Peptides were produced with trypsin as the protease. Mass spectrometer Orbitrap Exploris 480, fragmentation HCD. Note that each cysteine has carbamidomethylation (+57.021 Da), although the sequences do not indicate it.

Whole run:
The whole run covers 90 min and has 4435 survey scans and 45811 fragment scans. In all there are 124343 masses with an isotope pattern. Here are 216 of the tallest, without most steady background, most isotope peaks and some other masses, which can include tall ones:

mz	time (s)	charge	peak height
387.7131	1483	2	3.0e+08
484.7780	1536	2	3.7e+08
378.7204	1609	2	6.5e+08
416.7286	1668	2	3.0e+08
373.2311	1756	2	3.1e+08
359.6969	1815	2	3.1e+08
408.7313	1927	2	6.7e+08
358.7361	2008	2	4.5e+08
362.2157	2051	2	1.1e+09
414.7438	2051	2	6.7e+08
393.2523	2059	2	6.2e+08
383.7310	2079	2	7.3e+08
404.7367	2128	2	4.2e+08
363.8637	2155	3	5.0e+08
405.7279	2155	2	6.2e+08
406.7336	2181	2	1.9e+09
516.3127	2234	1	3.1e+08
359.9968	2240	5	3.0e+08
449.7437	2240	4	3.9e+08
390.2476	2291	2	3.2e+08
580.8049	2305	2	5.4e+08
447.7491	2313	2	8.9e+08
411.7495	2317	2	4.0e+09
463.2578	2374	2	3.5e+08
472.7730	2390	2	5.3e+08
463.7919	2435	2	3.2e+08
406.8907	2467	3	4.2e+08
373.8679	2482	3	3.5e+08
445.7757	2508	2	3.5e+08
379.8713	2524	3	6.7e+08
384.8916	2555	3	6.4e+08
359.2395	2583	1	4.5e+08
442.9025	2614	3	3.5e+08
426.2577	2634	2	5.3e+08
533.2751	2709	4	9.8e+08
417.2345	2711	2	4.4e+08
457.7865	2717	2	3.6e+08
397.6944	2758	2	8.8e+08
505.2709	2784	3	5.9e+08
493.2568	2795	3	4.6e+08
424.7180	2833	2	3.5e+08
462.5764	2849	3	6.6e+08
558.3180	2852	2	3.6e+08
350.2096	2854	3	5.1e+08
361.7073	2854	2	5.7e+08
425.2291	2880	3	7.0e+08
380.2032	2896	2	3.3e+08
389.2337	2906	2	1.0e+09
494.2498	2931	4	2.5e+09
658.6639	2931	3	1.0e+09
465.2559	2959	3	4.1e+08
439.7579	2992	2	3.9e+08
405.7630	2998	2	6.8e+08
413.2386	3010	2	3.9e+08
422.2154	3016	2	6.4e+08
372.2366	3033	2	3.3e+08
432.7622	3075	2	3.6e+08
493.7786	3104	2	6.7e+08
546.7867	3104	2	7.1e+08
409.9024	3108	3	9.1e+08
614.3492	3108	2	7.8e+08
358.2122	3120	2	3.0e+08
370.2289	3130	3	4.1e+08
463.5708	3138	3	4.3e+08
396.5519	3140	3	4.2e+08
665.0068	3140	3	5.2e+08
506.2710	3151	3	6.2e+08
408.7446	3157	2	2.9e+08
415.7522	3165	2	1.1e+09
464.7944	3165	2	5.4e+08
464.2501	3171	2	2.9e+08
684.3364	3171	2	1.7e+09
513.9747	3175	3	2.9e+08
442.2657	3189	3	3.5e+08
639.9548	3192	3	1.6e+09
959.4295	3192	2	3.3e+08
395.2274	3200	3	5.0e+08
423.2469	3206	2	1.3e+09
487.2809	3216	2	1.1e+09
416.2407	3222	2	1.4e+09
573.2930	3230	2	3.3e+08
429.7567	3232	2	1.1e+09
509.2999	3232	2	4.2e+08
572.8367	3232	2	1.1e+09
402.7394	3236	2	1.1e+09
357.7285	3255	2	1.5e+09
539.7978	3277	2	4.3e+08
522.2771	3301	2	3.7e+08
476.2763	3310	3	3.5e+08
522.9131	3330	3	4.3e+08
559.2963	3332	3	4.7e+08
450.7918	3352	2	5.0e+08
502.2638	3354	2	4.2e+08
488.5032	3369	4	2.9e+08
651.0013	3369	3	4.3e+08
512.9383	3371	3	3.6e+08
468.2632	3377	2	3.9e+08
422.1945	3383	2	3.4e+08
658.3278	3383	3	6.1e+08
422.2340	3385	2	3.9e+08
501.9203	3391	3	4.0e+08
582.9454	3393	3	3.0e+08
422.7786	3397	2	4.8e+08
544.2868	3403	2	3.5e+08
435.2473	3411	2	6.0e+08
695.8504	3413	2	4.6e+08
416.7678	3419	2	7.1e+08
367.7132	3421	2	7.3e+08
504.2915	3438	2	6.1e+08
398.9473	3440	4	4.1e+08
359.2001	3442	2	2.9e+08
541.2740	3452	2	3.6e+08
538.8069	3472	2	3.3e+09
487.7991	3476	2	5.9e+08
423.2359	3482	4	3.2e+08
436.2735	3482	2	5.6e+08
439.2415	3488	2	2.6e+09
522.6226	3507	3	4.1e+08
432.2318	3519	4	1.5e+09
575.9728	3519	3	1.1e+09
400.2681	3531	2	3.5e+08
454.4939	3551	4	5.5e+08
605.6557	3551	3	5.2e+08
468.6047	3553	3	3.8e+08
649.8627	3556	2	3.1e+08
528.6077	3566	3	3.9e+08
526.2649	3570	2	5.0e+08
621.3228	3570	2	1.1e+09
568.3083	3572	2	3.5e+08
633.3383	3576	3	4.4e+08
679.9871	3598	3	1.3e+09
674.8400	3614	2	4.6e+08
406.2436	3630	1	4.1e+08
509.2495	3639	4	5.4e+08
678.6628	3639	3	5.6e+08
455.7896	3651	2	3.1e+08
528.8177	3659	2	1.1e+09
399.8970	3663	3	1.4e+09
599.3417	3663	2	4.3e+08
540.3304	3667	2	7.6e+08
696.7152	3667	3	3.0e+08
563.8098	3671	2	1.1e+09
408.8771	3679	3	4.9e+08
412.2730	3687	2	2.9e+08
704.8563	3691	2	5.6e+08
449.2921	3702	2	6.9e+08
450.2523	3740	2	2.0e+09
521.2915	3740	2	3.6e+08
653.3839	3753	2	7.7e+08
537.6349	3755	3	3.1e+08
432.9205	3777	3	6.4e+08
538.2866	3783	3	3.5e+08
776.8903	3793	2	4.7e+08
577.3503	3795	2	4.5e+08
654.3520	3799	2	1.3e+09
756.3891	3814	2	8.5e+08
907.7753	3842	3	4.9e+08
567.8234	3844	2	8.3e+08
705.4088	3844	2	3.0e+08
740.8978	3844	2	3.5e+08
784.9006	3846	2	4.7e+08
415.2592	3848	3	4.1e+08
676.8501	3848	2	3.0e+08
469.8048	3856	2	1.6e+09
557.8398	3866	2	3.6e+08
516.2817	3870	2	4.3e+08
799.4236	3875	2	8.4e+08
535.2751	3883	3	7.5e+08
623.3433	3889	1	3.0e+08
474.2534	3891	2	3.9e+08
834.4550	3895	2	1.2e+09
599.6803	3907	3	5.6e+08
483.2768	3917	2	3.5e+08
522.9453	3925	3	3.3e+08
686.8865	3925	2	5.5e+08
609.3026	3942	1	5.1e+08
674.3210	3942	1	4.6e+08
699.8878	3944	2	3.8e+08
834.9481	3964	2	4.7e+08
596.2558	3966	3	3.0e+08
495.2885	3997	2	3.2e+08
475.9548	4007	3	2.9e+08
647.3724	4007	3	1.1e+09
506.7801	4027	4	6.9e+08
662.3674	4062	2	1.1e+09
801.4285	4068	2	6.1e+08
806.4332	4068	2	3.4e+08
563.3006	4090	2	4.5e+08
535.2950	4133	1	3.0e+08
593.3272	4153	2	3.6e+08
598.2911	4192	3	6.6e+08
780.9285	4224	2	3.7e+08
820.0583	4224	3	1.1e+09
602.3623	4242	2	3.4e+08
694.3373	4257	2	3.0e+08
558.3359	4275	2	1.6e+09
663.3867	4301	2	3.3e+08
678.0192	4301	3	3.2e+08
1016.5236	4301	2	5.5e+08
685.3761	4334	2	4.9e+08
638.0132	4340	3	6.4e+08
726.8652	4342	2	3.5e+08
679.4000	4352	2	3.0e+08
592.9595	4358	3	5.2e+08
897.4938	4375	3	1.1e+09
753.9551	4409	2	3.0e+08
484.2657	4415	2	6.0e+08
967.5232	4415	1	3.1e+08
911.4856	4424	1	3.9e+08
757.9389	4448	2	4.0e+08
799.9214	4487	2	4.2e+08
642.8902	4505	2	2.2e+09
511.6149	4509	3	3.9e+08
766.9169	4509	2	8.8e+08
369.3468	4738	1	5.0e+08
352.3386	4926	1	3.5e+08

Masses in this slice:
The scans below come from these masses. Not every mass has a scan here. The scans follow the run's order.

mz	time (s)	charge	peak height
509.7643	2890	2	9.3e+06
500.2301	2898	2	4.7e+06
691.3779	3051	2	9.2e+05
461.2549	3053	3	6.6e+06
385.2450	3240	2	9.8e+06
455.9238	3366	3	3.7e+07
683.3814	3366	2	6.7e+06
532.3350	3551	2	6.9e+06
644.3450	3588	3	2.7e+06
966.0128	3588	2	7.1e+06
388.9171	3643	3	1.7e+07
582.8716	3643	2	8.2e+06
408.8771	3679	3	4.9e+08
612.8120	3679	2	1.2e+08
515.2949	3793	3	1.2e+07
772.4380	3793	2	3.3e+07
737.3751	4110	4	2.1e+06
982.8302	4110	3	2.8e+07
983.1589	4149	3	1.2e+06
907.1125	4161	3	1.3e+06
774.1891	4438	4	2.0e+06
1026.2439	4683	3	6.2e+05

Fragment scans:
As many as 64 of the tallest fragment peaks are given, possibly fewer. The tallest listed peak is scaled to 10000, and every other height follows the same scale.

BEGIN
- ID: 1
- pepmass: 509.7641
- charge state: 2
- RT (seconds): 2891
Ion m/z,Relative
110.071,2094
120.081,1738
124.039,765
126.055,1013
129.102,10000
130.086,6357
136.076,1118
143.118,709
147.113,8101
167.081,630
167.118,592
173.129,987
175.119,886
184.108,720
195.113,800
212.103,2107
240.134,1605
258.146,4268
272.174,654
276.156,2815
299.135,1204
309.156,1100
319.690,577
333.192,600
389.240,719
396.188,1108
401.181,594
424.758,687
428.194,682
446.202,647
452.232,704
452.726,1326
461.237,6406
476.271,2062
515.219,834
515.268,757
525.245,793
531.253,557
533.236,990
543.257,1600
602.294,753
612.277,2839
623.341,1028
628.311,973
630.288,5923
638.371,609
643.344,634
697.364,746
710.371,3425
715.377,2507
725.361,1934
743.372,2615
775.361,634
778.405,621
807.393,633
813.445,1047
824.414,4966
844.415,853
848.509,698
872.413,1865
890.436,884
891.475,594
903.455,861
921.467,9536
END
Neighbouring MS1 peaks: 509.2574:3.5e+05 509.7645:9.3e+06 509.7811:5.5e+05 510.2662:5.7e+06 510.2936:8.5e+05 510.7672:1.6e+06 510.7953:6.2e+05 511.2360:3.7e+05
Peak identities:
- 147.113: y1
- 276.156: y2
- 389.240: y3
- 476.271: y4
- 623.341: y5
- 710.371: y6
- 824.414: y7
- 921.467: y8
- 461.237: y8^2
- 195.113: b2
- 309.156: b3
- 396.188: b4
- 543.257: b5
- 630.288: b6
- 743.372: b7
- 872.413: b8
- 129.102: y1-18
- 130.086: y1-17
- 258.146: y2-18
- 807.393: y7-17
- 903.455: y8-18
- 452.232: y8-18^2
- 452.726: y8-17^2
- 525.245: b5-18
- 612.277: b6-18
- 725.361: b7-18
- 167.118: a2
- 602.294: a6
- 715.377: a7
- 844.415: a8
- 184.108: int(PN-28)
- 212.103: int(PN)
- 299.135: int(PNS)
- 446.202: int(PNSF)
- 533.236: int(PNSFS)
- 120.081: immonium F
Top candidate: PPNSFSIEK
Probability correct: 0.99

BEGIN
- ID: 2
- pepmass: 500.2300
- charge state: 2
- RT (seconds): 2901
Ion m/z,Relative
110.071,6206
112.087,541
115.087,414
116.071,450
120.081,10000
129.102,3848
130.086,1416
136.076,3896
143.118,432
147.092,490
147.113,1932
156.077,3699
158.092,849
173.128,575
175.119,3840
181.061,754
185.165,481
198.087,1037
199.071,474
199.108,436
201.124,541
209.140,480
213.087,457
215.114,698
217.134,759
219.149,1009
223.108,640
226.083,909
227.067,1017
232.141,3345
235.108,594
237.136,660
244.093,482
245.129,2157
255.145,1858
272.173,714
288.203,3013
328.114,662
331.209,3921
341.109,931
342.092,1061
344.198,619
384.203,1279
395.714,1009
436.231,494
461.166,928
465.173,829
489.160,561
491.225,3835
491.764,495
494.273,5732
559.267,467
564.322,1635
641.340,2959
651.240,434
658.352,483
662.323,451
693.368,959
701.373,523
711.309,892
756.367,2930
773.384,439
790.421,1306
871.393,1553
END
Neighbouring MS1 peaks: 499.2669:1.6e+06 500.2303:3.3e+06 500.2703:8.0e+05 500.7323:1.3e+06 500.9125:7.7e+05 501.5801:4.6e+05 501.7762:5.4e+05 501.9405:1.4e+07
Peak identities:
- 175.119: y1
- 232.141: y2
- 331.209: y3
- 494.273: y4
- 641.340: y5
- 756.367: y6
- 871.393: y7
- 244.093: b2
- 158.092: y1-17
- 215.114: y2-17
- 226.083: b2-18
- 227.067: b2-17
- 341.109: b3-18
- 342.092: b3-17
- 489.160: b4-17
- 651.240: b5-18
- 491.225: precursor-18^2
- 112.087: immonium R-17
- 120.081: immonium F
- 136.076: immonium Y
Top candidate: QDDFYVGR
Probability correct: 0.99

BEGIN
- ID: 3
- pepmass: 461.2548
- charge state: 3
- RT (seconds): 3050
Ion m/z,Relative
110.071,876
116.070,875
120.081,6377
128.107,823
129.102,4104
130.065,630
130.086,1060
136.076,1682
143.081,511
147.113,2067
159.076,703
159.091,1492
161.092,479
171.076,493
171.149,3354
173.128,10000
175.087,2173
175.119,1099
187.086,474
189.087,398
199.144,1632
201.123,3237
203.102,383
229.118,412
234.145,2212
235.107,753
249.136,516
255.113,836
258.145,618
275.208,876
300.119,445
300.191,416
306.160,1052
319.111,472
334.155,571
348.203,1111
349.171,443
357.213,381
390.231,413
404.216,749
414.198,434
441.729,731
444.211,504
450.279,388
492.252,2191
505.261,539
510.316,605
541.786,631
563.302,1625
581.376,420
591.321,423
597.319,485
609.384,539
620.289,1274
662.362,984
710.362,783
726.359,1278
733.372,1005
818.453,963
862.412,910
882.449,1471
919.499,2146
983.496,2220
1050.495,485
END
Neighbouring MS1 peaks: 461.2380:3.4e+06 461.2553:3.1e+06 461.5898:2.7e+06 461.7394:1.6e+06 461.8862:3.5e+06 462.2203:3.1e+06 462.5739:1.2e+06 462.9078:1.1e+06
Peak identities:
- 147.113: y1
- 450.279: y3
- 597.319: y4
- 726.359: y5
- 882.449: y7
- 441.729: y7^2
- 983.496: y8
- 492.252: y8^2
- 541.786: y9^2
- 591.321: y10^2
- 201.123: b2
- 300.191: b3
- 129.102: y1-18
- 130.086: y1-17
- 662.362: y5-64
- 404.216: y6-18^2
- 818.453: y7-64
- 919.499: y8-64
- 173.128: a2
- 159.076: int(TG)
- 171.149: int(VV-28)
- 199.144: int(VV)
- 229.118: int(VE)
- 258.145: int(VTG)
- 357.213: int(VVTG)
- 120.081: immonium F
Top candidate: TVVVTGVEM(ox)FRK
Probability correct: 0.99

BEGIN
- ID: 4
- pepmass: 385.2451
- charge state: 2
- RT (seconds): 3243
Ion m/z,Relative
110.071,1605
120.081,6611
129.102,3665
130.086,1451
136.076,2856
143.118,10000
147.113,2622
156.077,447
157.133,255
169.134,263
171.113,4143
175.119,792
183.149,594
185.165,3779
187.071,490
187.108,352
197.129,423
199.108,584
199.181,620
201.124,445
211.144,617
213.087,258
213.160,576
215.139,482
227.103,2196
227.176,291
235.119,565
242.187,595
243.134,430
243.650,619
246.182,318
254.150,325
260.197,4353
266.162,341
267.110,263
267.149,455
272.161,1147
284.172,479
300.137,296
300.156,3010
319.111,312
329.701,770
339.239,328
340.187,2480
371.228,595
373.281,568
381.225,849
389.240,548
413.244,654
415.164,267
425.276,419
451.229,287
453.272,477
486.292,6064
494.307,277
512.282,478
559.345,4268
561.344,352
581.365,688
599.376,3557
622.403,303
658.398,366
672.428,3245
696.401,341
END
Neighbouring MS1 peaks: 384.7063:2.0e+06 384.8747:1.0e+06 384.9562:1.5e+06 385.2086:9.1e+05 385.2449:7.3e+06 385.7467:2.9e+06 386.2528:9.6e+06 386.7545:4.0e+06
Peak identities:
- 147.113: y1
- 260.197: y2
- 389.240: y3
- 486.292: y4
- 243.650: y4^2
- 599.376: y5
- 171.113: b2
- 129.102: y1-18
- 130.086: y1-17
- 242.187: y2-18
- 371.228: y3-18
- 581.365: y5-18
- 143.118: a2
- 340.187: int(LPE)
- 453.272: int(LPEL)
Top candidate: AVLPELK
Probability correct: 0.98

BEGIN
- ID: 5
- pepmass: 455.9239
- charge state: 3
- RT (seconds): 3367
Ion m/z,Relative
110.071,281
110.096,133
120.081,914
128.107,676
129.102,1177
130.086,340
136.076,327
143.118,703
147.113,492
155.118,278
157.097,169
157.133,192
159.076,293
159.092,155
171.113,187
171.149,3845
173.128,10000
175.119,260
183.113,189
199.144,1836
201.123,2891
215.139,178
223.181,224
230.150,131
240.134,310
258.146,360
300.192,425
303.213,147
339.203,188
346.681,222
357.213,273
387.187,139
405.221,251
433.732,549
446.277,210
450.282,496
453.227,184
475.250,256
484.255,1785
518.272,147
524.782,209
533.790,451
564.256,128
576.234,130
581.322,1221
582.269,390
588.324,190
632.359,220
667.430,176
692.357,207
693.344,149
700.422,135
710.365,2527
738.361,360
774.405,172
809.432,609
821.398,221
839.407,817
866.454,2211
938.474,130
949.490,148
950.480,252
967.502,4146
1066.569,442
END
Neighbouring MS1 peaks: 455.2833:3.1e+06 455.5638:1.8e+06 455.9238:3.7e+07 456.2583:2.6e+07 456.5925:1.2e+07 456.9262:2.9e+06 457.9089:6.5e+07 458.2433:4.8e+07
Compared with scan 3, the neutral mass is about 15.99 Da lighter. The peaks in common include that scan's b2, b3, y1 and y3. Moved by the same mass, divided by the ion's charge: scan 3's y4 to 581.322, y5 to 710.365, y7 to 866.454, y7^2 to 433.732, y8 to 967.502.
Peak identities:
- 147.113: y1
- 303.213: y2
- 450.282: y3
- 581.322: y4
- 710.365: y5
- 809.432: y6
- 405.221: y6^2
- 866.454: y7
- 433.732: y7^2
- 967.502: y8
- 484.255: y8^2
- 1066.569: y9
- 533.790: y9^2
- 201.123: b2
- 300.192: b3
- 129.102: y1-18
- 130.086: y1-17
- 692.357: y5-18
- 693.344: y5-17
- 346.681: y5-18^2
- 949.490: y8-18
- 950.480: y8-17
- 475.250: y8-18^2
- 524.782: y9-18^2
- 183.113: b2-18
- 173.128: a2
- 157.097: int(GV)
- 159.076: int(TG)
- 171.149: int(VV-28)
- 199.144: int(VV)
- 240.134: int(VTG-18)
- 258.146: int(VTG)
- 357.213: int(VVTG)
- 387.187: int(TGVE)
- 564.256: int(EMFR)
- 120.081: immonium F
Top candidate: TVVVTGVEMFRK
Probability correct: 0.99

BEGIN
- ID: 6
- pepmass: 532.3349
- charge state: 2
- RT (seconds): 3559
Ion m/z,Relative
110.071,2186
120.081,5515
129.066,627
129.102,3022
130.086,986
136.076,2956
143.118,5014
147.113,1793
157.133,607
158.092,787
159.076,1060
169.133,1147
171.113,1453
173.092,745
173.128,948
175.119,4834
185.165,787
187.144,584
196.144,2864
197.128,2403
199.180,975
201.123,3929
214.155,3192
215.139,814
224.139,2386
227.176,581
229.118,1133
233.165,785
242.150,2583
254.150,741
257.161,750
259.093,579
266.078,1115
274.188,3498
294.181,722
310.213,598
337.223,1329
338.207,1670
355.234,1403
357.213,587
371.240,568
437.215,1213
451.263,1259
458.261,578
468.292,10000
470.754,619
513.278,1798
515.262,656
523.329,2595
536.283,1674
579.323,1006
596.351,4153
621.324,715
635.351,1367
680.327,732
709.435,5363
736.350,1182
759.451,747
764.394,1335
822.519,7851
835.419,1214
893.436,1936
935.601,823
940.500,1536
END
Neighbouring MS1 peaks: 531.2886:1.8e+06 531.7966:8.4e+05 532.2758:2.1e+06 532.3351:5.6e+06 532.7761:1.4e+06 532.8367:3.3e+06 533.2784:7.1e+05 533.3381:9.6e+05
Peak identities:
- 175.119: y1
- 274.188: y2
- 371.240: y3
- 468.292: y4
- 596.351: y5
- 709.435: y6
- 822.519: y7
- 935.601: y8
- 242.150: b2
- 355.234: b3
- 158.092: y1-17
- 257.161: y2-17
- 451.263: y4-17
- 579.323: y5-17
- 224.139: b2-18
- 337.223: b3-18
- 338.207: b3-17
- 214.155: a2
- 523.329: precursor-18^2
- 169.133: int(PV-28)
- 197.128: int(PV)
- 199.180: int(LL-28)
- 227.176: int(LL)
- 294.181: int(PPV)
Top candidate: QLLLQPPVR
Probability correct: 0.99
Probable second peptide in the scan: GIEEVVFDR (2+), giving b2 171.113, y3 437.215, y4 536.283, y5 635.351, y6 764.394, y7 893.436

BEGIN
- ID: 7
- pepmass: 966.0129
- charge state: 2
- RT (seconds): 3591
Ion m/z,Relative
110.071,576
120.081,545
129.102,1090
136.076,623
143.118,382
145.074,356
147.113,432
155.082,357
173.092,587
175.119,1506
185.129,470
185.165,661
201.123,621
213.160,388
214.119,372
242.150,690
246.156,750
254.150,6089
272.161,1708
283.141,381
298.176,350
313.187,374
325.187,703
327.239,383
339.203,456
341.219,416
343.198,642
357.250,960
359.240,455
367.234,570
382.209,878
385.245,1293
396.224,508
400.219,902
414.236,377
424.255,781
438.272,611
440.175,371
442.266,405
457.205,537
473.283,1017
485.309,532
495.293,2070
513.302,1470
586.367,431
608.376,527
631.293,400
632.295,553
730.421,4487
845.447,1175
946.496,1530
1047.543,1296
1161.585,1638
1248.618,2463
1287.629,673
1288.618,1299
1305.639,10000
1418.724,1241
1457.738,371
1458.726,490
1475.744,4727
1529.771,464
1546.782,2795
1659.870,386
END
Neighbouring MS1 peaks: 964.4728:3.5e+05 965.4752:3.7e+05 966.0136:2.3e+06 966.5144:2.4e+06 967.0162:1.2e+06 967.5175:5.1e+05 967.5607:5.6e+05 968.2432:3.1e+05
Peak identities:
- 175.119: y1
- 246.156: y2
- 359.240: y3
- 473.283: y4
- 586.367: y5
- 730.421: y7
- 845.447: y8
- 946.496: y9
- 1047.543: y10
- 1161.585: y11
- 1248.618: y12
- 1305.639: y13
- 1418.724: y14
- 1475.744: y15
- 1546.782: y16
- 1659.870: y17
- 173.092: b2
- 272.161: b3
- 385.245: b4
- 513.302: b6
- 1287.629: y13-18
- 1288.618: y13-17
- 1457.738: y15-18
- 155.082: b2-18
- 254.150: b3-18
- 367.234: b4-18
- 438.272: b5-18
- 495.293: b6-18
- 608.376: b7-18
- 357.250: a4
- 485.309: a6
- 185.129: int(IA)
- 185.165: int(VI-28)
- 201.123: int(TV)
- 213.160: int(VI)
- 242.150: int(IAG)
- 341.219: int(INL)
Top candidate: ATVIAGIGSNTTDGSINLAR
Probability correct: 0.99

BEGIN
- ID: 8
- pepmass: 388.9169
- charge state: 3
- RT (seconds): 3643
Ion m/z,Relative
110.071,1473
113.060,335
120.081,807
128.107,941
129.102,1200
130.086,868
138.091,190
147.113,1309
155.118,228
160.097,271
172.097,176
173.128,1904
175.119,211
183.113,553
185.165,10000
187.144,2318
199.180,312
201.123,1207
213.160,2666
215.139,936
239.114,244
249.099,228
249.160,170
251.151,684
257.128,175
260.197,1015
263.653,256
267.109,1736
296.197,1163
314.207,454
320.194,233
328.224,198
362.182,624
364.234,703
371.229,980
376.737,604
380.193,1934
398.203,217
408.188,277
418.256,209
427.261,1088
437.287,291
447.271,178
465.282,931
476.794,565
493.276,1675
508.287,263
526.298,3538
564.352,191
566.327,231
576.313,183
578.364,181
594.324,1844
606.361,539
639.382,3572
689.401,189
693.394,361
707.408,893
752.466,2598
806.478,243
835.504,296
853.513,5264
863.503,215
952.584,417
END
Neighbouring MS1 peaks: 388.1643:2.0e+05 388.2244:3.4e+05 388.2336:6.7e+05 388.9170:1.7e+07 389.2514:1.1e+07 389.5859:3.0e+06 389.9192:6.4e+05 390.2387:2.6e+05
Peak identities:
- 147.113: y1
- 260.197: y2
- 526.298: y4
- 263.653: y4^2
- 639.382: y5
- 320.194: y5^2
- 752.466: y6
- 376.737: y6^2
- 853.513: y7
- 427.261: y7^2
- 952.584: y8
- 476.794: y8^2
- 213.160: b2
- 129.102: y1-18
- 130.086: y1-17
- 371.229: y3-18
- 508.287: y4-18
- 835.504: y7-18
- 418.256: y7-18^2
- 185.165: a2
- 173.128: int(VT-28)
- 183.113: int(VT-18)
- 187.144: int(TL-28)
- 201.123: int(VT)
- 215.139: int(TL)
- 239.114: int(HE-28)
- 249.099: int(HE-18)
- 251.151: int(LH)
- 267.109: int(HE)
- 296.197: int(LVT-18)
- 314.207: int(LVT)
- 328.224: int(TLL)
- 362.182: int(LHE-18)
- 364.234: int(LLH)
- 380.193: int(LHE)
- 465.282: int(TLLH)
- 493.276: int(LLHE)
- 110.071: immonium H
Top candidate: VLVTLLHELK
Probability correct: 0.99

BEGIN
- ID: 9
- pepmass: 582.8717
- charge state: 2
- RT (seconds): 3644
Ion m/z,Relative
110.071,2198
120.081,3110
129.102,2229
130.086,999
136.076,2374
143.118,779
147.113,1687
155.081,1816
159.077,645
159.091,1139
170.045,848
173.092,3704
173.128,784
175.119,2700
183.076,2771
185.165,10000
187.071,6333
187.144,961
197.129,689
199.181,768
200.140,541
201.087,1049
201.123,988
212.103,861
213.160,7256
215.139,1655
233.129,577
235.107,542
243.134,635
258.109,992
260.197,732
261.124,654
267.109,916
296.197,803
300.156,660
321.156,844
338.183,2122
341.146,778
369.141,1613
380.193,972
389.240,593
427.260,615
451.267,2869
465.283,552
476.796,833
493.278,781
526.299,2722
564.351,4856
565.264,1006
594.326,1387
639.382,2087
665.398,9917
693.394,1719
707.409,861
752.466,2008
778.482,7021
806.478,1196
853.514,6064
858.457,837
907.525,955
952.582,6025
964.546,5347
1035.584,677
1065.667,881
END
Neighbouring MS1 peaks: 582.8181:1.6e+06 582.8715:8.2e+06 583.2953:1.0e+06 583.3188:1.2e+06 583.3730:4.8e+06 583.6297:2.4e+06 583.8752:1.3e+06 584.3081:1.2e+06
The same neutral mass as scan 8, at another charge and at about the same time. The peaks in common include that scan's y2, y4, y5, y6, y7, y7^2, y8 and y8^2.
Peak identities:
- 147.113: y1
- 260.197: y2
- 389.240: y3
- 526.299: y4
- 639.382: y5
- 752.466: y6
- 853.514: y7
- 427.260: y7^2
- 952.582: y8
- 476.796: y8^2
- 1065.667: y9
- 213.160: b2
- 129.102: y1-18
- 130.086: y1-17
- 185.165: a2
- 380.193: int(LHE)
- 465.283: int(TLLH)
- 493.278: int(LLHE)
- 110.071: immonium H
Top candidate: VLVTLLHELK
Probability correct: 0.99
Probable second peptide in the scan: EAGELTLLYR (2+), giving y1 175.119, b2 201.087, b3 258.109, y2 338.183, y3 451.267, y4 564.351, y5 665.398, y6 778.482, y7 907.525, y8 964.546, y9 1035.584

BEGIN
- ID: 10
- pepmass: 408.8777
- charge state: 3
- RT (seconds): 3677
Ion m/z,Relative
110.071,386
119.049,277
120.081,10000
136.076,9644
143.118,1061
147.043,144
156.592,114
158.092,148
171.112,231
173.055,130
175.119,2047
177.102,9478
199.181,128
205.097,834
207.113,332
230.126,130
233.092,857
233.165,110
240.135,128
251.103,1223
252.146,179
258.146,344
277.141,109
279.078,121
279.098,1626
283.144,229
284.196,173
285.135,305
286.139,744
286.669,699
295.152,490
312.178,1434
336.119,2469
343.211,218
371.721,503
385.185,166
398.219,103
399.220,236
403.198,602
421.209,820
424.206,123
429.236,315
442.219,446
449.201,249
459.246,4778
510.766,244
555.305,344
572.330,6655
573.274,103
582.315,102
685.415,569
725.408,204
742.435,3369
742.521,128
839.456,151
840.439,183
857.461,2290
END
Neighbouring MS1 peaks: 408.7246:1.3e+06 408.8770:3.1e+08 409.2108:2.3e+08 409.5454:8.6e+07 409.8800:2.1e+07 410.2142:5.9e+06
Peak identities:
- 175.119: y1
- 312.178: y2
- 156.592: y2^2
- 459.246: y3
- 230.126: y3^2
- 572.330: y4
- 286.669: y4^2
- 685.415: y5
- 343.211: y5^2
- 742.435: y6
- 371.721: y6^2
- 857.461: y7
- 429.236: y7^2
- 510.766: y8^2
- 205.097: b2
- 158.092: y1-17
- 295.152: y2-17
- 442.219: y3-17
- 555.305: y4-17
- 725.408: y6-17
- 839.456: y7-18
- 840.439: y7-17
- 177.102: a2
- 403.198: precursor-17^3
- 143.118: int(GI-28)
- 171.112: int(GI)
- 173.055: int(DG)
- 251.103: int(YD-28)
- 279.098: int(YD)
- 284.196: int(GII)
- 285.135: int(FH)
- 286.139: int(DGI)
- 336.119: int(YDG)
- 398.219: int(IFH)
- 399.220: int(DGII)
- 449.201: int(YDGI)
- 110.071: immonium H
- 120.081: immonium F
- 136.076: immonium Y
Top candidate: GFYDGIIFHR
Probability correct: 0.99

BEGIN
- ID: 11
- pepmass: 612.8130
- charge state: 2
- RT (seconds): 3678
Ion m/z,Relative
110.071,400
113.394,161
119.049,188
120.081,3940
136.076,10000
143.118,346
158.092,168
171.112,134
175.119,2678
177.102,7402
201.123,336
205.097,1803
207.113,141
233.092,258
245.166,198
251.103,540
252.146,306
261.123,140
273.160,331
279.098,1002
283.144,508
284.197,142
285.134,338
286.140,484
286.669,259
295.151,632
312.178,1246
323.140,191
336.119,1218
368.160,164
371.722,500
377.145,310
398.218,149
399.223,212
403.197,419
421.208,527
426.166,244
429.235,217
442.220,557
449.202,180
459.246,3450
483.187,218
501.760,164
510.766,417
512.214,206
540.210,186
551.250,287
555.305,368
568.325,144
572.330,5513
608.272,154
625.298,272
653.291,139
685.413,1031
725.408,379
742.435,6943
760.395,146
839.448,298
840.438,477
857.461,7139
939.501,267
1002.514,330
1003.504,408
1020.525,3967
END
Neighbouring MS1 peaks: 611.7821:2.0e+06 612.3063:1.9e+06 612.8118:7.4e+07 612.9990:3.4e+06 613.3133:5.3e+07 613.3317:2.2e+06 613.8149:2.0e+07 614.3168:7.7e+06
Same neutral mass as scan 10, in a different charge state and at about the same time. Shared peaks include scan 10's y3, y4, y5, y6, y6^2, y7, y7^2 and y8^2.
Peak identities:
- 175.119: y1
- 312.178: y2
- 459.246: y3
- 572.330: y4
- 685.413: y5
- 742.435: y6
- 371.722: y6^2
- 857.461: y7
- 429.235: y7^2
- 1020.525: y8
- 510.766: y8^2
- 205.097: b2
- 368.160: b3
- 483.187: b4
- 540.210: b5
- 653.291: b6
- 158.092: y1-17
- 295.151: y2-17
- 442.220: y3-17
- 555.305: y4-17
- 725.408: y6-17
- 839.448: y7-18
- 840.438: y7-17
- 1002.514: y8-18
- 1003.504: y8-17
- 501.760: y8-18^2
- 177.102: a2
- 512.214: a5
- 625.298: a6
- 143.118: int(GI-28)
- 171.112: int(GI)
- 251.103: int(YD-28)
- 279.098: int(YD)
- 284.197: int(GII)
- 285.134: int(FH)
- 286.140: int(DGI)
- 336.119: int(YDG)
- 398.218: int(IFH)
- 399.223: int(DGII)
- 426.166: int(FYD)
- 449.202: int(YDGI)
- 110.071: immonium H
- 120.081: immonium F
- 136.076: immonium Y
Top candidate: GFYDGIIFHR
Probability correct: 0.99

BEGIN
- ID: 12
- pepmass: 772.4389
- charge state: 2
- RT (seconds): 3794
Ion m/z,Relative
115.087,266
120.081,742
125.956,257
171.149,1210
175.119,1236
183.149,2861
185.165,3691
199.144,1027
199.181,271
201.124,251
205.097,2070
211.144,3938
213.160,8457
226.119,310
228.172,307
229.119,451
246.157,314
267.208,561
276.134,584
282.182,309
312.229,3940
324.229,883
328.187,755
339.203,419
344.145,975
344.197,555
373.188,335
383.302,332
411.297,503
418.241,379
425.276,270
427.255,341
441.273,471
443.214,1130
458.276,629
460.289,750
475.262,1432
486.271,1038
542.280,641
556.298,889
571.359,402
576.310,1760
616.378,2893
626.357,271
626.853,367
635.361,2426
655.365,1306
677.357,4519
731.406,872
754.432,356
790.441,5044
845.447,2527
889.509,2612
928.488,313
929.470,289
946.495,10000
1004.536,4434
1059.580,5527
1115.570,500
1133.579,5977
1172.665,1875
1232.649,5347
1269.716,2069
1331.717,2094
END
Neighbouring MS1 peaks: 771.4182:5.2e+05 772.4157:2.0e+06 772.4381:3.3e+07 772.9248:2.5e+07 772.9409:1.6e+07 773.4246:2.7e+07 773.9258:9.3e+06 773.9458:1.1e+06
Peak identities:
- 175.119: y1
- 418.241: y4
- 475.262: y5
- 576.310: y6
- 677.357: y7
- 790.441: y8
- 889.509: y9
- 1004.536: y10
- 1133.579: y11
- 1232.649: y12
- 1331.717: y13
- 213.160: b2
- 312.229: b3
- 411.297: b4
- 655.365: b6
- 754.432: b7
- 344.197: y3-17
- 1115.570: y11-18
- 185.165: a2
- 383.302: a4
- 171.149: int(VV-28)
- 199.144: int(VV)
- 201.124: int(VE-28)
- 229.119: int(VE)
- 328.187: int(VVE)
- 344.145: int(VED)
- 441.273: int(LVVE)
- 443.214: int(VVED)
Top candidate: VLVVEDVITTGGSVR
Probability correct: 0.99
Probable second peptide in the scan: FGAPLITNDGVTIAR (2+), giving b2 205.097, y2 246.157, b3 276.134, b4 373.188, y4 460.289, b5 486.271, y6 616.378, y7 731.406, y8 845.447, b9 929.470, y9 946.495, y10 1059.580, y11 1172.665, y12 1269.716

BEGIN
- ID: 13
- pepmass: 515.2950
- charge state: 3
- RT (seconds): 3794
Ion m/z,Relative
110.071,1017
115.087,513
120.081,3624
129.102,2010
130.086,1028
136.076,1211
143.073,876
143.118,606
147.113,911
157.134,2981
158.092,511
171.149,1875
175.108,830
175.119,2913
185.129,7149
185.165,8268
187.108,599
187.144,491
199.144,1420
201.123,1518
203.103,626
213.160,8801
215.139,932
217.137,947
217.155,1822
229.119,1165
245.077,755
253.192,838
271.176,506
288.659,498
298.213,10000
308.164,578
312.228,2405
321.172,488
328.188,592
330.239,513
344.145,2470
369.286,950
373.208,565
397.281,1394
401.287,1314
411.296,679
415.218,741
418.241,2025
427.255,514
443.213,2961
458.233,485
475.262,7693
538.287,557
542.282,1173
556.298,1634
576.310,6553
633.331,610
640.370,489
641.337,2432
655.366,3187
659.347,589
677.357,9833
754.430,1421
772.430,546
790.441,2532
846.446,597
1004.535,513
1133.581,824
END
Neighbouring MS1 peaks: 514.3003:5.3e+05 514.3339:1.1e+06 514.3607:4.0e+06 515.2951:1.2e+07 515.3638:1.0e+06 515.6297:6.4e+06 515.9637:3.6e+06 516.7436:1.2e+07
The same neutral mass as scan 12, in a different charge state and at about the same time. Shared peaks include that scan's y1, y4, y5, y6, y7, y8, y10 and y11.
Peak identities:
- 175.119: y1
- 418.241: y4
- 475.262: y5
- 576.310: y6
- 288.659: y6^2
- 677.357: y7
- 790.441: y8
- 1004.535: y10
- 1133.581: y11
- 213.160: b2
- 312.228: b3
- 411.296: b4
- 655.366: b6
- 754.430: b7
- 158.092: y1-17
- 458.233: y5-17
- 659.347: y7-18
- 772.430: y8-18
- 185.165: a2
- 171.149: int(VV-28)
- 175.108: int(TT-28)
- 187.108: int(SV)
- 187.144: int(IT-28)
- 199.144: int(VV)
- 201.123: int(VE-28)
- 203.103: int(TT)
- 215.139: int(IT)
- 229.119: int(VE)
- 245.077: int(ED)
- 328.188: int(VVE)
- 344.145: int(VED)
- 373.208: int(ITTG)
- 443.213: int(VVED)
Top candidate: VLVVEDVITTGGSVR
Probability correct: 0.99

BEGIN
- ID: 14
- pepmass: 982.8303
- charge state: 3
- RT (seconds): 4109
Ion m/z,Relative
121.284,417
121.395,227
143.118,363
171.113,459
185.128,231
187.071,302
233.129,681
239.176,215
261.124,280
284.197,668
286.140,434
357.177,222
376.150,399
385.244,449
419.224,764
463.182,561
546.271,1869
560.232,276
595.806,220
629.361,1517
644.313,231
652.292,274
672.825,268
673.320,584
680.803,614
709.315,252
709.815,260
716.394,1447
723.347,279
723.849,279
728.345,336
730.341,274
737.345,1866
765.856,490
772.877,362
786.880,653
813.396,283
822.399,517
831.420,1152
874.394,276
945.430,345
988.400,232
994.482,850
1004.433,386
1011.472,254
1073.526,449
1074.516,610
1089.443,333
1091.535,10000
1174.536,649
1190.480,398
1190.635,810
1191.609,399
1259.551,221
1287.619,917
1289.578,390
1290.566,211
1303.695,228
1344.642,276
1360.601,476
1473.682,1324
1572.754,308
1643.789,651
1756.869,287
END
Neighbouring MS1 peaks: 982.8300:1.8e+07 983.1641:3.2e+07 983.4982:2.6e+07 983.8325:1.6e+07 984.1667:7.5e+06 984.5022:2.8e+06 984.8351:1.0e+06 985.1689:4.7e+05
Peak identities:
- 419.224: y4
- 629.361: y6
- 716.394: y7
- 831.420: y8
- 994.482: y9
- 1091.535: y10
- 546.271: y10^2
- 595.806: y11^2
- 1303.695: y12
- 171.113: b2
- 284.197: b3
- 385.244: b4
- 1011.472: b10
- 1174.536: b11
- 1287.619: b12
- 644.313: b12^2
- 1344.642: b13
- 672.825: b13^2
- 1473.682: b14
- 737.345: b14^2
- 1572.754: b15
- 786.880: b15^2
- 1643.789: b16
- 822.399: b16^2
- 1756.869: b17
- 1073.526: y10-18
- 1074.516: y10-17
- 728.345: b14-18^2
- 143.118: a2
- 185.128: int(AL)
- 187.071: int(EG)
- 233.129: int(PY-28)
- 261.124: int(PY)
- 286.140: int(GEV)
- 357.177: int(GEVA)
- 376.150: int(PYD)
- 463.182: int(PYDS)
- 560.232: int(PYDSP)
- 673.320: int(PYDSPI)
Top candidate: GLITTDEGSHYLGEVALVPYDSPISNAK
Probability correct: 0.99

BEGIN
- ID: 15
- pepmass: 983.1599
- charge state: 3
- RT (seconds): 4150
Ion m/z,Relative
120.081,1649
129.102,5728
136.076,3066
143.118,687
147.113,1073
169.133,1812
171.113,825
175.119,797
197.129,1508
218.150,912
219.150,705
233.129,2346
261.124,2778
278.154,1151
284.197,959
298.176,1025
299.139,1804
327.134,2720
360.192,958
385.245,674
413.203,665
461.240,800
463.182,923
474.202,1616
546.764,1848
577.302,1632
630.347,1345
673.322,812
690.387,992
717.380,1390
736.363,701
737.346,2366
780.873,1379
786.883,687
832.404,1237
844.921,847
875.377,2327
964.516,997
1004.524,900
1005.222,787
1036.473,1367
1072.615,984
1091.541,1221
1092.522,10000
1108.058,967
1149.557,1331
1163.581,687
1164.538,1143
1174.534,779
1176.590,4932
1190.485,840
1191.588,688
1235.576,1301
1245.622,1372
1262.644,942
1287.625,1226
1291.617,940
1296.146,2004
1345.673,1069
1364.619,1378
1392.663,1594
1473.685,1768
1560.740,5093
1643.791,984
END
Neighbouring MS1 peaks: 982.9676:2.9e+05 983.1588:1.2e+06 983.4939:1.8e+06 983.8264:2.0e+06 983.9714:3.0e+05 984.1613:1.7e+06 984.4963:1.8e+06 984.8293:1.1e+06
Compared with scan 14, this peptide measures about 0.99 Da heavier. Shared peaks include scan 14's b3, b4, b11, b12, b14, b14^2, b15^2 and b16. Moved by the same mass, divided by the ion's charge: scan 14's y6 to 630.347, y7 to 717.380, y8 to 832.404, y10 to 1092.522, y10^2 to 546.764.
Peak identities:
- 147.113: y1
- 218.150: y2
- 630.347: y6
- 717.380: y7
- 832.404: y8
- 1092.522: y10
- 546.764: y10^2
- 1191.588: y11
- 171.113: b2
- 284.197: b3
- 385.245: b4
- 1174.534: b11
- 1287.625: b12
- 1473.685: b14
- 737.346: b14^2
- 786.883: b15^2
- 1643.791: b16
- 129.102: y1-18
- 1392.663: b27-17^2
- 143.118: a2
- 298.176: int(SPI)
- 360.192: int(VPY)
- 413.203: int(DSPI)
- 463.182: int(PYDS)
- 673.322: int(PYDSPI)
- 136.076: immonium Y
Top candidate: GLITTDEGSHYLGEVALVPYDSPISN(deam)AK
Probability correct: 0.95

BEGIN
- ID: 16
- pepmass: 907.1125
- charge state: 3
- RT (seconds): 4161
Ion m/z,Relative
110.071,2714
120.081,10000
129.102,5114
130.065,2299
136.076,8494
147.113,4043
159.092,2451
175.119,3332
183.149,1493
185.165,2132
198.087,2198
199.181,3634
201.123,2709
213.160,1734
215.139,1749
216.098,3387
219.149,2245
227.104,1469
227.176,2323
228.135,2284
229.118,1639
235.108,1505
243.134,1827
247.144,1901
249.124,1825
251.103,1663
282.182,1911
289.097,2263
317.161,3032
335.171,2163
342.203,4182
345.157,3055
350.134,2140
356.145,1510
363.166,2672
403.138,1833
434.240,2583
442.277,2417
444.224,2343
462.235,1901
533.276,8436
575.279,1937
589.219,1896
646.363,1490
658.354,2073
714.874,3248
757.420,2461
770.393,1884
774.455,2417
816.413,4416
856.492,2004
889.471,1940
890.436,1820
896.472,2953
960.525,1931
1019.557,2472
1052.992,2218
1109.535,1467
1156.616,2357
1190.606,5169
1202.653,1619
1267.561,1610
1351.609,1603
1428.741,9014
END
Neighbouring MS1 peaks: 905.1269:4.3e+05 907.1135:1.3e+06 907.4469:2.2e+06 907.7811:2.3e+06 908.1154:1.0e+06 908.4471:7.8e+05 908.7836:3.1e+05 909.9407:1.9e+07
Peak identities:
- 147.113: y1
- 533.276: y5
- 646.363: y6
- 774.455: y7
- 960.525: y9
- 1202.653: y11
- 1428.741: y13
- 714.874: y13^2
- 216.098: b3
- 363.166: b4
- 462.235: b5
- 129.102: y1-18
- 770.393: y14-17^2
- 198.087: b3-18
- 345.157: b4-18
- 444.224: b5-18
- 335.171: a4
- 434.240: a5
- 282.182: int(LPA)
- 356.145: int(PEE)
- 403.138: int(NCQ)
- 589.219: int(NCQW)
- 120.081: immonium F
- 159.092: immonium W
Top candidate: GGTFVLNCQWQPEELADKLPASMK
Probability correct: 0.90

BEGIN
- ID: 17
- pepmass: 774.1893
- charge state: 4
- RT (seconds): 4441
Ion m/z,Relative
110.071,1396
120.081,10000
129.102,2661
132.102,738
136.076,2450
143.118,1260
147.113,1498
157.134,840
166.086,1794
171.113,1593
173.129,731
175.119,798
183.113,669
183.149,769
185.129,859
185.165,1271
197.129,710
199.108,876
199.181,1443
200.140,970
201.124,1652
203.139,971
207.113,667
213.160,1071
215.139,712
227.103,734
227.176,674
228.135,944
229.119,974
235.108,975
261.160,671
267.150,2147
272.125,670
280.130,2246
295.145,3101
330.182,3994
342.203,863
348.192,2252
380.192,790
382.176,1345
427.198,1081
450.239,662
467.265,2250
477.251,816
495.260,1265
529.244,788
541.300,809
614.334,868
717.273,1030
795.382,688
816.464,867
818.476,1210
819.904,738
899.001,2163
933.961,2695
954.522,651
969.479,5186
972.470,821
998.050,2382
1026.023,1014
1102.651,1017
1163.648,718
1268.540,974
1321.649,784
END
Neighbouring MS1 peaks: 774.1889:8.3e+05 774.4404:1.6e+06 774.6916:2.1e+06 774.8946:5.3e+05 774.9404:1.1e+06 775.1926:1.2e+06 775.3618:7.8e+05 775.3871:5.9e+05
Peak identities:
- 147.113: y1
- 1102.651: y10
- 899.001: y16^2
- 998.050: y18^2
- 228.135: b2
- 816.464: b7
- 129.102: y1-18
- 200.140: a2
- 110.071: immonium H
- 120.081: immonium F
- 136.076: immonium Y
Top candidate: QVLIYQALGLPTPEFAHISLILNTEGKK
Probability correct: 0.60

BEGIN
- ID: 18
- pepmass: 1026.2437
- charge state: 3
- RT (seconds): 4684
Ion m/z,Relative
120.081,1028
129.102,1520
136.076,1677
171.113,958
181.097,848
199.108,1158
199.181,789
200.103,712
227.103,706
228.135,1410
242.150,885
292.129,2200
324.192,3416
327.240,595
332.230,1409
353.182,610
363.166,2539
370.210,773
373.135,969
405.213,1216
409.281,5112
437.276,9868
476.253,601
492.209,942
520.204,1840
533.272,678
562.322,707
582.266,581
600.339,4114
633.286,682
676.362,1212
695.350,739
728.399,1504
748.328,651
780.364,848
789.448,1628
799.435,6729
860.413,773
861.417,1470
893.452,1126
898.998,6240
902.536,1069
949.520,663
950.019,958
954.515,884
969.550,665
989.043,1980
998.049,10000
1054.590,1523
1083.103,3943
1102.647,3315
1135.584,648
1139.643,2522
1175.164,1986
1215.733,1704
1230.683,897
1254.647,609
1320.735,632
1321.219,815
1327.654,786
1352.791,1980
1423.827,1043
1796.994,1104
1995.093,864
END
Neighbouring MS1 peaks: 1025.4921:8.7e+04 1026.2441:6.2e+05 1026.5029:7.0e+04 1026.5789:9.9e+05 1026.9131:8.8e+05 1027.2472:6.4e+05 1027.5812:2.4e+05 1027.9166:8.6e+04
Peak identities:
- 332.230: y3
- 562.322: y5
- 676.362: y6
- 789.448: y7
- 902.536: y8
- 1102.647: y10
- 1215.733: y11
- 1352.791: y12
- 1423.827: y13
- 1796.994: y16
- 898.998: y16^2
- 949.520: y17^2
- 1995.093: y18
- 998.049: y18^2
- 1054.590: y19^2
- 1083.103: y20^2
- 1139.643: y21^2
- 1175.164: y22^2
- 1320.735: y24^2
- 324.192: b3
- 437.276: b4
- 600.339: b5
- 728.399: b6
- 799.435: b7
- 969.550: b9
- 129.102: y1-18
- 989.043: y18-18^2
- 1230.683: y23-17^2
- 409.281: a4
- 171.113: int(LG)
- 181.097: int(PT-18)
- 199.108: int(PT)
- 200.103: int(QA)
- 227.103: int(PE)
- 228.135: int(LN)
- 242.150: int(ALG)
- 292.129: int(YQ)
- 363.166: int(YQA)
- 370.210: int(QALG)
- 405.213: int(IYQ)
- 476.253: int(IYQA)
- 582.266: int(PEFAH)
- 695.350: int(PEFAHI)
- 120.081: immonium F
- 136.076: immonium Y
- 950.019: y17^2 isotope
Top candidate: (pyro)-QVLIYQALGLPTPEFAHISLILNTEGKK
Probability correct: 0.99

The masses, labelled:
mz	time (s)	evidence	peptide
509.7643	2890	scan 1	PPNSFSIEK
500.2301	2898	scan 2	QDDFYVGR
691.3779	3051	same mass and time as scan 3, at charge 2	TVVVTGVEM(ox)FRK
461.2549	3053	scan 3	TVVVTGVEM(ox)FRK
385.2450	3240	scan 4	AVLPELK
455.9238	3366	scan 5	TVVVTGVEMFRK
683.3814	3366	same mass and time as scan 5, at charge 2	TVVVTGVEMFRK
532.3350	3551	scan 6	QLLLQPPVR
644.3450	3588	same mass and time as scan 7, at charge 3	ATVIAGIGSNTTDGSINLAR
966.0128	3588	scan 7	ATVIAGIGSNTTDGSINLAR
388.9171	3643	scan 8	VLVTLLHELK
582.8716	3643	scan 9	VLVTLLHELK
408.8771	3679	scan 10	GFYDGIIFHR
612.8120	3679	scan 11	GFYDGIIFHR
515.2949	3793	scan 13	VLVVEDVITTGGSVR
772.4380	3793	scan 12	VLVVEDVITTGGSVR
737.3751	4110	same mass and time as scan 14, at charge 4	GLITTDEGSHYLGEVALVPYDSPISNAK
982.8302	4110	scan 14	GLITTDEGSHYLGEVALVPYDSPISNAK
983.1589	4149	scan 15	GLITTDEGSHYLGEVALVPYDSPISN(deam)AK
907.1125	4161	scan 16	GGTFVLNCQWQPEELADKLPASMK
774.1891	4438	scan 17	QVLIYQALGLPTPEFAHISLILNTEGKK (uncertain)
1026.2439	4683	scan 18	(pyro)-QVLIYQALGLPTPEFAHISLILNTEGKK